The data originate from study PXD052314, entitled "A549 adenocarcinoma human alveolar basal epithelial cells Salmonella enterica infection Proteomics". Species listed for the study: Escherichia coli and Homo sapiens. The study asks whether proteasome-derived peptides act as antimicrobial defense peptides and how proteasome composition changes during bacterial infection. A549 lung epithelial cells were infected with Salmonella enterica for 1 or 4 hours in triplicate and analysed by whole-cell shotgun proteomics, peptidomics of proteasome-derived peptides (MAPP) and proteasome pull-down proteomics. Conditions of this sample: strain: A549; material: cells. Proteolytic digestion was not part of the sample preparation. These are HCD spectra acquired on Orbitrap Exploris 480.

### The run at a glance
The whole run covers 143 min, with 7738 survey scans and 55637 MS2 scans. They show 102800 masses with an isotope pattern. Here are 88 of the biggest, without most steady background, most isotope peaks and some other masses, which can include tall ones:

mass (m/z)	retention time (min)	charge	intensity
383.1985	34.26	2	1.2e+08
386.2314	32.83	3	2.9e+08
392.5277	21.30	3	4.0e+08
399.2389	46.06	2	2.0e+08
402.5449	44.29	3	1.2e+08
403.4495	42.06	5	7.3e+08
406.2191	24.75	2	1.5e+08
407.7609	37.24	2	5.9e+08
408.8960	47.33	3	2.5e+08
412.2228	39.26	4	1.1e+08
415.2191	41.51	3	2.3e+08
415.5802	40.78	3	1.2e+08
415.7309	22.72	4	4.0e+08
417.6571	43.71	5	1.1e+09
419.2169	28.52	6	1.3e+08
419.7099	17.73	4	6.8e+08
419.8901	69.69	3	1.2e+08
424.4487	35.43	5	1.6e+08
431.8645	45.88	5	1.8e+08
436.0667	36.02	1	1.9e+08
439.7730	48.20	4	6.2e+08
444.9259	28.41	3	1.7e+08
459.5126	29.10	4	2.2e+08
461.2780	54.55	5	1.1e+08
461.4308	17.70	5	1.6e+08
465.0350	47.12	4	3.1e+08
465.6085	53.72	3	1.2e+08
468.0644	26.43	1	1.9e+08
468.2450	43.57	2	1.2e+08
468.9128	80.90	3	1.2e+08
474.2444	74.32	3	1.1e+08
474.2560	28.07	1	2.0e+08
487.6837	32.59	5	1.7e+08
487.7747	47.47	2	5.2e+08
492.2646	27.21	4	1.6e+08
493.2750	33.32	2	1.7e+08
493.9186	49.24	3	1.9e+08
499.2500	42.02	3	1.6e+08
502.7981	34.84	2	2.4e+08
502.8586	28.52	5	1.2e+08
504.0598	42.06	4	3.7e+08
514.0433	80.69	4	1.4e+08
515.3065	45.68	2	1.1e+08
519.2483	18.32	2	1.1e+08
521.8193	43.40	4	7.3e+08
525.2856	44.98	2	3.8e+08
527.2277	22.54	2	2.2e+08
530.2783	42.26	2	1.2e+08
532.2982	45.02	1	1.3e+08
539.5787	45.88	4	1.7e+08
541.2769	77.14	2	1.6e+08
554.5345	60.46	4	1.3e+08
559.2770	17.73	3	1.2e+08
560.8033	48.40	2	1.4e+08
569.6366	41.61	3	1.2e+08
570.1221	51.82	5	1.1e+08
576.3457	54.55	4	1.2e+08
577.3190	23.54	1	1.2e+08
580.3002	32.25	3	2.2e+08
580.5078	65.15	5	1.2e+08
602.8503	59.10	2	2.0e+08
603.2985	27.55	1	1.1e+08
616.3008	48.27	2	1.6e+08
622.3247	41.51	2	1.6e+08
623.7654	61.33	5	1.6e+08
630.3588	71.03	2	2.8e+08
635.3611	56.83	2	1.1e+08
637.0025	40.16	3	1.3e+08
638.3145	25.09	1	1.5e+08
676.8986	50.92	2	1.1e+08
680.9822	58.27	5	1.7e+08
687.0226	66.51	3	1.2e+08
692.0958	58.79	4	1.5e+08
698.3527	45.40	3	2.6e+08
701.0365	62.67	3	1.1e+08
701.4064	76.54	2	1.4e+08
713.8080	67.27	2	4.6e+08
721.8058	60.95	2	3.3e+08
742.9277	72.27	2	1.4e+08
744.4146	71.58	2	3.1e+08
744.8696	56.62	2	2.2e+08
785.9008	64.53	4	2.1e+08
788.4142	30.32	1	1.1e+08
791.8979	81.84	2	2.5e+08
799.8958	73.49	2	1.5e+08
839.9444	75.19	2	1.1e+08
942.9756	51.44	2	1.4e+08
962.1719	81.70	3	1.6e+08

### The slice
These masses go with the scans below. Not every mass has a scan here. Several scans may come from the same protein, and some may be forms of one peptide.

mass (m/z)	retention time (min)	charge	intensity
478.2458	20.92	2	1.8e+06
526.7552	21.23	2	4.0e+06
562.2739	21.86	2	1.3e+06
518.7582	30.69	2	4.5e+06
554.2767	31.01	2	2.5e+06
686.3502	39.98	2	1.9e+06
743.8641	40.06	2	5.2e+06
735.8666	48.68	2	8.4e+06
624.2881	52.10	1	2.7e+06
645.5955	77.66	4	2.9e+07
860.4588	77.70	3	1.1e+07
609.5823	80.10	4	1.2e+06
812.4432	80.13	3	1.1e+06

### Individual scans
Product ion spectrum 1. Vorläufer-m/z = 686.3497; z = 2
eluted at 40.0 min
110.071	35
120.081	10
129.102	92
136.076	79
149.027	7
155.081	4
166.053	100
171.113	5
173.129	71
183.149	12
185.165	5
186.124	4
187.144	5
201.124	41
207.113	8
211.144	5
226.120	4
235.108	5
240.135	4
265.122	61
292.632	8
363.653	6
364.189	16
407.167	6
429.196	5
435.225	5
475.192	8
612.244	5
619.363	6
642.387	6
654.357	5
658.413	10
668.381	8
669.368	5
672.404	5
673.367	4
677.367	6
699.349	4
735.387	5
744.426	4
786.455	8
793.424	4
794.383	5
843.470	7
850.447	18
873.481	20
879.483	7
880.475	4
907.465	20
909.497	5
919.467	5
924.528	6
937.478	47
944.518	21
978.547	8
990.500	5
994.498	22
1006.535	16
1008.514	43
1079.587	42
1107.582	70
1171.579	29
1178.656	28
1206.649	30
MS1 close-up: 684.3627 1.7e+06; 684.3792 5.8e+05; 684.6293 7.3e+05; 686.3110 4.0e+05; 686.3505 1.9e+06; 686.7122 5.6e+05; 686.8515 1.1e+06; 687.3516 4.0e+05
Assigned peaks: 166.05 y(1) +M(+15.99); 265.12 y(2) +V; 793.42 y(7); 850.45 y(8) +G; 1008.51 y(10) +AS; 1171.58 y(11) +Y; 201.12 b(2) +SL; 364.19 b(3) +Y; 435.23 b(4) +A; 937.48 b(9); 994.50 b(10) +G; 1107.58 b(11) +I; 1206.65 b(12) +V; 873.48 y(9)-CH4SO; 944.52 y(10)-CH4SO; 990.50 y(10)-H2O; 919.47 b(9)-H2O; 173.13 a(2); 1079.59 a(11); 1178.66 a(12); 654.36 precursor-CH4SO^2; 171.11 int GI; 207.11 int YA-CO; 235.11 int YA; 136.08 imm. Y
Potential peptides:
#1 SLYASGRTTGIVM(+15.99): 0.99

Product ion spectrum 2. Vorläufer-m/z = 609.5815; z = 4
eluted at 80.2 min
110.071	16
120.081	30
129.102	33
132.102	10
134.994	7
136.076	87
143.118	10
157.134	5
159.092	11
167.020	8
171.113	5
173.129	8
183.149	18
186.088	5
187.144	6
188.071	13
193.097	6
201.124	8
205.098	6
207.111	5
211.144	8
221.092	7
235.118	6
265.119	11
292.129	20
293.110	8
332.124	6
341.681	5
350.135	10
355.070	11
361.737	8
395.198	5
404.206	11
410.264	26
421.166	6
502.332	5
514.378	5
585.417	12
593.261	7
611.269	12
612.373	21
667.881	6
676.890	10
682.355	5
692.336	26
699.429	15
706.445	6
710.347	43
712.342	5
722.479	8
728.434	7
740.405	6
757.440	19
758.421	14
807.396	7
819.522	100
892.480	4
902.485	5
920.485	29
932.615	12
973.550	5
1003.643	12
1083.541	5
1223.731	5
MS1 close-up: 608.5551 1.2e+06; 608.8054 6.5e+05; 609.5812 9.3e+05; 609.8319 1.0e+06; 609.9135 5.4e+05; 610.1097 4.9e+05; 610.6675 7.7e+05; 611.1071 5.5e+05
Assigned peaks: 132.10 y(1) +L; 514.38 y(4) +ILR; 585.42 y(5) +A; 722.48 y(6) +H; 361.74 y(6)^2; 819.52 y(7) +P; 410.26 y(7)^2; 932.62 y(8) +L; 1003.64 y(9) +A; 502.33 y(9)^2; 1223.73 y(11) +GY; 612.37 y(11)^2; 676.89 y(12)^2 +E; 758.42 y(13)^2 +Y; 611.27 b(6); 710.35 b(7) +V; 807.40 b(8) +P; 404.21 b(8)^2; 920.49 b(9) +I; 1083.54 b(10) +Y; 667.88 y(12)-H2O^2; 593.26 b(6)-H2O; 692.34 b(7)-H2O; 395.20 b(8)-H2O^2; 902.49 b(9)-H2O; 682.36 a(7); 173.13 int VT-CO; 183.15 int PI-CO; 193.10 int GY-CO; 201.12 int VT; 211.14 int PI; 221.09 int GY; 235.12 int PH; 292.13 int GYA; 332.12 int YEG-H2O; 350.14 int YEG; 110.07 imm. H; 136.08 imm. Y
Potential peptides:
#1 DGVTHTVPIYEGYALPHAILRL: 0.99

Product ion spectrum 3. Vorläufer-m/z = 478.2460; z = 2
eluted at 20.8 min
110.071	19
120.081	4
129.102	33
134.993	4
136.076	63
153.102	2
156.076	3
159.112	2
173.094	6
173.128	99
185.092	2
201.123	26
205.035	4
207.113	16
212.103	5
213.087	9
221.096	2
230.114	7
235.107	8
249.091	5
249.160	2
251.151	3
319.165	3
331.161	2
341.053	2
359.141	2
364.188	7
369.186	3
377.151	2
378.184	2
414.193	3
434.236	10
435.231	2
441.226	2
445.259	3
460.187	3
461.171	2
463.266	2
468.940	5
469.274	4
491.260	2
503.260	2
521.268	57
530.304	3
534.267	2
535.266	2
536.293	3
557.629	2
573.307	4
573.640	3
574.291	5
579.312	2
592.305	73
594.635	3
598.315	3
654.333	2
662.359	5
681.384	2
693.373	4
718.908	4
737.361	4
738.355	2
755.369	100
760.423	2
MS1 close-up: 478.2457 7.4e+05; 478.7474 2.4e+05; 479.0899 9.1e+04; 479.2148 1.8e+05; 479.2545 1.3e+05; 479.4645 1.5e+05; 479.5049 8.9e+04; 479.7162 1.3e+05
Against scan 1, the neutral mass is about 416.21 Da lighter. The peaks in common include that scan's b(2) and b(3). Moved by the same mass: that scan's y(8) to 434.24 (y(4) here), y(10) to 592.31 (y(6) here), y(11) to 755.37 (y(7) here).
Assigned peaks: 434.24 y(4); 521.27 y(5) +S; 592.31 y(6) +A; 755.37 y(7) +Y; 378.18 y(7)^2; 201.12 b(2) +SL; 364.19 b(3) +Y; 503.26 y(5)-H2O; 574.29 y(6)-H2O; 737.36 y(7)-H2O; 369.19 y(7)-H2O^2; 173.13 a(2); 207.11 int YA-CO; 235.11 int YA; 136.08 imm. Y
Potential peptides:
#1 SLYASGRTT: 0.99

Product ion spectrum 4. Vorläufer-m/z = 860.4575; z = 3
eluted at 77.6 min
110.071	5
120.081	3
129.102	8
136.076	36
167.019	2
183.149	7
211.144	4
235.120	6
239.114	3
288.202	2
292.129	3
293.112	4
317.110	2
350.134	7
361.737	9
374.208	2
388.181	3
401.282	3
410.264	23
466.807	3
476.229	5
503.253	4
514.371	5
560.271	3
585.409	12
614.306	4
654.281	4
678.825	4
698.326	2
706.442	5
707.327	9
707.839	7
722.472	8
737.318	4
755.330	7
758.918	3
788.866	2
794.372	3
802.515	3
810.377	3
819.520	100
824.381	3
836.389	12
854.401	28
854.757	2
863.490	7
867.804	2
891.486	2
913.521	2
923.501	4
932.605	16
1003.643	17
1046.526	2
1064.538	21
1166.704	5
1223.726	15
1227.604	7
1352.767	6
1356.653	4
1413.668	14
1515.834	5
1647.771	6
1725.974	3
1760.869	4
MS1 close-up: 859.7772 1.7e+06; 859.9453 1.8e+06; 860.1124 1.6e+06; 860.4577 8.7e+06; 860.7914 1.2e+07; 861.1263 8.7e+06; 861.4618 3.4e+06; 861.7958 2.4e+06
Against scan 2, the neutral mass is about 144.05 Da heavier. The peaks in common include that scan's y(5), y(6), y(6)^2, y(7), y(7)^2, y(8), y(9) and y(11). Moved by the same mass, divided by the ion's charge: scan 2's b(6) to 755.33 (b(8) here), b(7) to 854.40 (b(9) here), b(8)^2 to 476.23 (b(10)^2 here), b(9) to 1064.54 (b(11) here), b(10) to 1227.60 (b(12) here).
Assigned peaks: 288.20 y(2) +RL; 401.28 y(3) +L; 514.37 y(4) +I; 585.41 y(5) +A; 722.47 y(6) +H; 361.74 y(6)^2; 819.52 y(7) +P; 410.26 y(7)^2; 932.61 y(8) +L; 466.81 y(8)^2; 1003.64 y(9) +A; 1166.70 y(10) +Y; 1223.73 y(11) +G; 1352.77 y(12) +E; 1515.83 y(13) +Y; 1725.97 y(15) +PI; 863.49 y(15)^2; 317.11 b(4); 654.28 b(7) +VTH; 755.33 b(8) +T; 854.40 b(9) +V; 476.23 b(10)^2 +P; 1064.54 b(11) +I; 1227.60 b(12) +Y; 614.31 b(12)^2; 1356.65 b(13) +E; 678.83 b(13)^2; 1413.67 b(14) +G; 788.87 b(15)^2 +Y; 1647.77 b(16) +A; 824.38 b(16)^2; 1760.87 b(17) +L; 737.32 b(8)-H2O; 836.39 b(9)-H2O; 1046.53 b(11)-H2O; 698.33 b(14)-H2O^2; 183.15 int PI-CO; 211.14 int PI; 235.12 int PH; 239.11 int TH; 292.13 int GYA; 293.11 int YE; 350.13 int YEG; 374.21 int PIY; 503.25 int PIYE; 560.27 int PIYEG; 110.07 imm. H; 136.08 imm. Y
Potential peptides:
#1 SGDGVTHTVPIYEGYALPHAILRL: 0.99

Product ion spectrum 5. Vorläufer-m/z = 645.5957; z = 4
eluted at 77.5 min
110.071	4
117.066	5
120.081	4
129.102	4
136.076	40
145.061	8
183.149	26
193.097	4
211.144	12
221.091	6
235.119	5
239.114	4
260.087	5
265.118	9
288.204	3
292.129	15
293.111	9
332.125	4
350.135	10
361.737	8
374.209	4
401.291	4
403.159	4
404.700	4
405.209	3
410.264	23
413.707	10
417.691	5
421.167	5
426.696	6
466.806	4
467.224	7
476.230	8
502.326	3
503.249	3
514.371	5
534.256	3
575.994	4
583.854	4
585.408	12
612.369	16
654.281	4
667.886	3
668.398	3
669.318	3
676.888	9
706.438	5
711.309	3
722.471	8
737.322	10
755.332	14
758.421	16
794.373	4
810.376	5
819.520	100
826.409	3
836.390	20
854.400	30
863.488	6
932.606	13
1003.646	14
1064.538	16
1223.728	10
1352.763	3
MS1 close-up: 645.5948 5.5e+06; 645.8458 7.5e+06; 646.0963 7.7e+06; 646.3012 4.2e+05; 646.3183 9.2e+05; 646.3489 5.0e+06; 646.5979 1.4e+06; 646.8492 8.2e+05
The same neutral mass as scan 4, at another charge and at about the same time. Shared peaks include scan 4's y(7), y(7)^2, y(8), y(8)^2, y(9), y(11), y(12) and y(15)^2.
Assigned peaks: 288.20 y(2) +RL; 401.29 y(3) +L; 514.37 y(4) +I; 585.41 y(5) +A; 722.47 y(6) +H; 361.74 y(6)^2; 819.52 y(7) +P; 410.26 y(7)^2; 932.61 y(8) +L; 466.81 y(8)^2; 1003.65 y(9) +A; 502.33 y(9)^2; 583.85 y(10)^2 +Y; 1223.73 y(11) +G; 612.37 y(11)^2; 1352.76 y(12) +E; 676.89 y(12)^2; 758.42 y(13)^2 +Y; 863.49 y(15)^2 +PI; 575.99 y(15)^3; 145.06 b(2) +SG; 260.09 b(3) +D; 654.28 b(7); 755.33 b(8) +T; 854.40 b(9) +V; 476.23 b(10)^2 +P; 1064.54 b(11) +I; 667.89 y(12)-H2O^2; 737.32 b(8)-H2O; 836.39 b(9)-H2O; 467.22 b(10)-H2O^2; 117.07 a(2); 826.41 a(9); 183.15 int PI-CO; 193.10 int GY-CO; 211.14 int PI; 221.09 int GY; 235.12 int PH; 239.11 int TH; 265.12 int YE-CO; 292.13 int GYA; 293.11 int YE; 332.13 int YEG-H2O; 350.14 int YEG; 374.21 int PIY; 503.25 int PIYE; 110.07 imm. H; 136.08 imm. Y
Potential peptides:
#1 SGDGVTHTVPIYEGYALPHAILRL: 0.99

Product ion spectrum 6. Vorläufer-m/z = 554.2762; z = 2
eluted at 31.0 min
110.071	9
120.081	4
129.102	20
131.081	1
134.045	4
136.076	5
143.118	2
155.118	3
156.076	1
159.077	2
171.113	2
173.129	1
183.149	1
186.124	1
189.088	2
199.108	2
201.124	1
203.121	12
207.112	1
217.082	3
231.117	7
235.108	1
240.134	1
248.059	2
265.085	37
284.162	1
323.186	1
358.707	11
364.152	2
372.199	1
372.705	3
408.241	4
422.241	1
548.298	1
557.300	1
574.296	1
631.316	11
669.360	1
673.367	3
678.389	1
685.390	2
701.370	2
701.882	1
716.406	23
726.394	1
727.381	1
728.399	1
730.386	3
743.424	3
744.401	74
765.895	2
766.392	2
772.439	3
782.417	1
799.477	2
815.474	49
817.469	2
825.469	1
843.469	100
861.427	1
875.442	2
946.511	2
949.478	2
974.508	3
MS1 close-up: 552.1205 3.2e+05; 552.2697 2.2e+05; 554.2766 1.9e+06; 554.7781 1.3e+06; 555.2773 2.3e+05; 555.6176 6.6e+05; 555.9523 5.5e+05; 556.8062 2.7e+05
Assigned peaks: 134.05 y(1) +D; 265.09 y(2) +M; 364.15 y(3) +V; 949.48 y(9); 159.08 b(2) +AS; 372.20 b(4) +GR; 574.30 b(6) +TT; 631.32 b(7) +G; 744.40 b(8) +I; 372.71 b(8)^2; 843.47 b(9) +V; 422.24 b(9)^2; 974.51 b(10) +M; 726.39 b(8)-H2O; 131.08 a(2); 716.41 a(8); 815.47 a(9); 946.51 a(10); 143.12 int GI-CO; 171.11 int GI; 203.12 int VM-CO; 231.12 int VM
Potential peptides:
#1 ASGRTTGIVMD: 0.99

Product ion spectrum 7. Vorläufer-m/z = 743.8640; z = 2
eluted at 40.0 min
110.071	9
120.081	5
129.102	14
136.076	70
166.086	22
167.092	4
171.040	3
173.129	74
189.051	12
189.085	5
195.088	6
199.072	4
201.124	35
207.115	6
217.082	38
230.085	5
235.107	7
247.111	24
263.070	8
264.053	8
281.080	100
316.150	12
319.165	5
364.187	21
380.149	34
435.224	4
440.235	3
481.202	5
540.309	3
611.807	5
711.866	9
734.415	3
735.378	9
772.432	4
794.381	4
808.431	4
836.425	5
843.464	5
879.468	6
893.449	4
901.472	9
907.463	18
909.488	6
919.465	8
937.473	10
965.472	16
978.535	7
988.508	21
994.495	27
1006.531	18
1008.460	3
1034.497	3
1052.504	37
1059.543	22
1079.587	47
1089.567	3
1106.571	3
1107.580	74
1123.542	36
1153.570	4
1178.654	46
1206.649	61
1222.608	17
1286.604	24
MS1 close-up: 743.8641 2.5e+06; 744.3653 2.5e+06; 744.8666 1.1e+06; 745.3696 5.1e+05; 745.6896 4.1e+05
Relative to scan 1, this peptide measures about 115.03 Da heavier. Shared peaks include scan 1's b(2), b(3), b(4), b(9), b(10), b(11) and b(12). Moved by the same mass: scan 1's y(1) to 281.08 (y(2) here), y(2) to 380.15 (y(3) here), y(8) to 965.47 (y(9) here), y(10) to 1123.54 (y(11) here), y(11) to 1286.60 (y(12) here).
Assigned peaks: 281.08 y(2) +M(+15.99)D; 380.15 y(3) +V; 965.47 y(9); 1052.50 y(10) +S; 1123.54 y(11) +A; 1286.60 y(12) +Y; 201.12 b(2) +SL; 364.19 b(3) +Y; 435.22 b(4) +A; 735.38 b(7) +SGR; 836.43 b(8) +T; 937.47 b(9) +T; 994.50 b(10) +G; 1107.58 b(11) +I; 1206.65 b(12) +V; 217.08 y(2)-CH4SO; 263.07 y(2)-H2O; 316.15 y(3)-CH4SO; 901.47 y(9)-CH4SO; 988.51 y(10)-CH4SO; 1034.50 y(10)-H2O; 1059.54 y(11)-CH4SO; 1222.61 y(12)-CH4SO; 919.47 b(9)-H2O; 1089.57 b(11)-H2O; 173.13 a(2); 808.43 a(8); 1079.59 a(11); 1178.65 a(12); 711.87 precursor-CH4SO^2; 207.12 int YA-CO; 235.11 int YA; 247.11 int VM(+15.99); 136.08 imm. Y
Potential peptides:
#1 SLYASGRTTGIVM(+15.99)D: 0.99

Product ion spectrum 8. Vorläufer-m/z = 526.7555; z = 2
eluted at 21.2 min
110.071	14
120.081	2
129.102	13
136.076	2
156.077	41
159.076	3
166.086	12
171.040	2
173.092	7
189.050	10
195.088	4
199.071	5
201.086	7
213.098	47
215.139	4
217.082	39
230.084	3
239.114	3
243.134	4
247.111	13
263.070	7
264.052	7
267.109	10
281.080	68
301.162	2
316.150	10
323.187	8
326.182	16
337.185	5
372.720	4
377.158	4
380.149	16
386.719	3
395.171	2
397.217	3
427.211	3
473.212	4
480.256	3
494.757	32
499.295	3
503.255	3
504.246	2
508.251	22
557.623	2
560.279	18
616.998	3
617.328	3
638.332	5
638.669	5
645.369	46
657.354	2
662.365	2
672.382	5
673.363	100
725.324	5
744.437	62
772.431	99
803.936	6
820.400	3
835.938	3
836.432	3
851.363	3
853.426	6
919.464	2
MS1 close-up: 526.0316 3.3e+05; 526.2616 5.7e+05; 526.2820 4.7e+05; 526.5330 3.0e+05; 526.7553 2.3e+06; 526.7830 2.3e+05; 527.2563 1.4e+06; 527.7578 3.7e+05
Compared with scan 7, the neutral mass is about 434.22 Da lighter. Shared peaks include scan 7's y(2) and y(3). Shifted by that mass: scan 7's b(7) to 301.16 (b(3) here), b(9) to 503.26 (b(5) here), b(10) to 560.28 (b(6) here), b(11) to 673.36 (b(7) here), b(12) to 772.43 (b(8) here).
Assigned peaks: 281.08 y(2) +M(+15.99)D; 380.15 y(3) +V; 301.16 b(3) +SGR; 503.26 b(5) +TT; 560.28 b(6) +G; 673.36 b(7) +I; 337.19 b(7)^2; 772.43 b(8) +V; 386.72 b(8)^2; 919.46 b(9) +M(+15.99); 217.08 y(2)-CH4SO; 263.07 y(2)-H2O; 316.15 y(3)-CH4SO; 645.37 a(7); 744.44 a(8); 494.76 precursor-CH4SO^2
Potential peptides:
#1 SGRTTGIVM(+15.99)D: 0.99

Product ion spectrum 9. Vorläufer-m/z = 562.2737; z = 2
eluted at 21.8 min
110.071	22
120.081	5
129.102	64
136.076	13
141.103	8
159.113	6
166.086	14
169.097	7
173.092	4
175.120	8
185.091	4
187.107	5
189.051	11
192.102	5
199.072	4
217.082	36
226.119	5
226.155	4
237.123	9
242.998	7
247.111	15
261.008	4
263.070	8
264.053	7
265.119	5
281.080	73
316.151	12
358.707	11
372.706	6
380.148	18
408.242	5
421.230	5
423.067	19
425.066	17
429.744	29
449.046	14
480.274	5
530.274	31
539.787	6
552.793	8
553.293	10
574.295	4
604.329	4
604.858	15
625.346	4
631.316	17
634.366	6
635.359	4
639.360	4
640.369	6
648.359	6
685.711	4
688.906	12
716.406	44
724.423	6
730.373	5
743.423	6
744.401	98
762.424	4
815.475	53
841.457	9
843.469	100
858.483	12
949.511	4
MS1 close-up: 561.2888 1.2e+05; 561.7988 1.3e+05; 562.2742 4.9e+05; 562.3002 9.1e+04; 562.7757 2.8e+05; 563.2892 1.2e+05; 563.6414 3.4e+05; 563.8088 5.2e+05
Compared with scan 6, this peptide measures about 15.99 Da heavier. The peaks in common include scan 6's b(6), b(7), b(8), b(8)^2 and b(9). Moved by the same mass: scan 6's y(2) to 281.08, y(3) to 380.15.
Assigned peaks: 281.08 y(2) +M(+15.99)D; 380.15 y(3) +V; 574.30 b(6); 631.32 b(7) +G; 744.40 b(8) +I; 372.71 b(8)^2; 843.47 b(9) +V; 217.08 y(2)-CH4SO; 263.07 y(2)-H2O; 316.15 y(3)-CH4SO; 716.41 a(8); 815.48 a(9); 530.27 precursor-CH4SO^2
Potential peptides:
#1 ASGRTTGIVM(+15.99)D: 0.99

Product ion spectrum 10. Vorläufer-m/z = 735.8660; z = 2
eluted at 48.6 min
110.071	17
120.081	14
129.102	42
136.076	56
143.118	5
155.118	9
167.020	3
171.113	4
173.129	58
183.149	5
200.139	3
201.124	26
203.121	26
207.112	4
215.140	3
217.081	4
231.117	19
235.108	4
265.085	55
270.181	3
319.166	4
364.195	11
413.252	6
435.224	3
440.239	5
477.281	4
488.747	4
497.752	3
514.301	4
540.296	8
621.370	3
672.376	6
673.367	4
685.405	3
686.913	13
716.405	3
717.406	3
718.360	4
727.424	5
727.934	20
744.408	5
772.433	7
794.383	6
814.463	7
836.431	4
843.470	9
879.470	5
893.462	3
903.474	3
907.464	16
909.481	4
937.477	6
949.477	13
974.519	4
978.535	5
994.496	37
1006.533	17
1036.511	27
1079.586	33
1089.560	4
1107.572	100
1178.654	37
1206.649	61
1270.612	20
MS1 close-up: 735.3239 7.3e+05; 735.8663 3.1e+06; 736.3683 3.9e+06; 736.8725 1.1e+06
Against scan 7, the neutral mass is about 16.00 Da lighter. Recurring here: scan 7's b(2), b(4), b(8), b(9), b(10), b(11) and b(12). Moved by the same mass: scan 7's y(2) to 265.09, y(9) to 949.48, y(10) to 1036.51, y(12) to 1270.61.
Assigned peaks: 265.09 y(2) +MD; 949.48 y(9); 1036.51 y(10) +S; 1270.61 y(12) +YA; 201.12 b(2) +SL; 435.22 b(4) +YA; 836.43 b(8); 937.48 b(9) +T; 994.50 b(10) +G; 497.75 b(10)^2; 1107.57 b(11) +I; 1206.65 b(12) +V; 488.75 b(10)-H2O^2; 1089.56 b(11)-H2O; 173.13 a(2); 909.48 a(9); 1079.59 a(11); 1178.65 a(12); 143.12 int GI-CO; 171.11 int GI; 203.12 int VM-CO; 207.11 int YA-CO; 231.12 int VM; 235.11 int YA; 270.18 int GIV; 136.08 imm. Y
Potential peptides:
#1 SLYASGRTTGIVMD: 0.99

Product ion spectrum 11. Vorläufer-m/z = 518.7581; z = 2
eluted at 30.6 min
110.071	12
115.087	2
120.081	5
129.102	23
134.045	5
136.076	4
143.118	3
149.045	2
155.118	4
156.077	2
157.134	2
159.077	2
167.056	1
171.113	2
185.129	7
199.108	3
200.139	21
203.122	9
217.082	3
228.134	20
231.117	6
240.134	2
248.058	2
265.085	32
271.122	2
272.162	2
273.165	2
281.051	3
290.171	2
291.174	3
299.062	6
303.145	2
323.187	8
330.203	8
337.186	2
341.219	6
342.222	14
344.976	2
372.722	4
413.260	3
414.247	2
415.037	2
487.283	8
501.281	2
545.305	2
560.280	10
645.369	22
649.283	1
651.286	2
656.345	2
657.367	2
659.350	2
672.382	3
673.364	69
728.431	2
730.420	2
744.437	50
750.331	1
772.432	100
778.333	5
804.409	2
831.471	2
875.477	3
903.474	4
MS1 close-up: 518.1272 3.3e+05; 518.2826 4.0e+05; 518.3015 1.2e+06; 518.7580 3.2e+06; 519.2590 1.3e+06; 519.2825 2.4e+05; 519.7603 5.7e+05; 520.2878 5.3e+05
Compared with scan 8, the neutral mass is about 15.99 Da lighter. Shared peaks include that scan's b(6), b(7), b(7)^2 and b(8). Shifted by that mass: scan 8's b(9) to 903.47, y(2) to 265.09.
Assigned peaks: 134.05 y(1) +D; 265.09 y(2) +M; 560.28 b(6); 673.36 b(7) +I; 337.19 b(7)^2; 772.43 b(8) +V; 903.47 b(9) +M; 273.17 a(3); 645.37 a(7); 744.44 a(8); 875.48 a(9); 143.12 int GI-CO; 159.08 int TG; 171.11 int GI; 203.12 int VM-CO; 231.12 int VM; 272.16 int TGI
Potential peptides:
#1 SGRTTGIVMD: 0.90

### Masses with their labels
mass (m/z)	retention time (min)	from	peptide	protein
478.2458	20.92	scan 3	SLYASGRTT	ACTB (or a close relative)
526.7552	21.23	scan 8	SGRTTGIVM(+15.99)D	ACTB (or a close relative)
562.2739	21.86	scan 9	ASGRTTGIVM(+15.99)D	ACTB (or a close relative)
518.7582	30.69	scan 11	SGRTTGIVMD	ACTB (or a close relative)
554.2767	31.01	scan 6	ASGRTTGIVMD	ACTB (or a close relative)
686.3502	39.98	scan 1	SLYASGRTTGIVM(+15.99)	ACTB (or a close relative)
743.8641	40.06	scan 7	SLYASGRTTGIVM(+15.99)D	ACTB (or a close relative)
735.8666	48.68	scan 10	SLYASGRTTGIVMD	ACTB (or a close relative)
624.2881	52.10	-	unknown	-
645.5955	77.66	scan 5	SGDGVTHTVPIYEGYALPHAILRL	ACTB (or a close relative)
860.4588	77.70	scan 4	SGDGVTHTVPIYEGYALPHAILRL	ACTB (or a close relative)
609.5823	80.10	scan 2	DGVTHTVPIYEGYALPHAILRL	ACTB (or a close relative)
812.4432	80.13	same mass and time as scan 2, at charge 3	DGVTHTVPIYEGYALPHAILRL	ACTB (or a close relative)

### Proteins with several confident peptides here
- Scans 1, 2, 3, 4, 5, 6, 7, 8, 9, 10 and 11: 7 peptides of Actin, cytoplasmic 1 (ACTB, P60709). These scans cover residues 141-178 of its 375 residues. Each could also come from a close relative.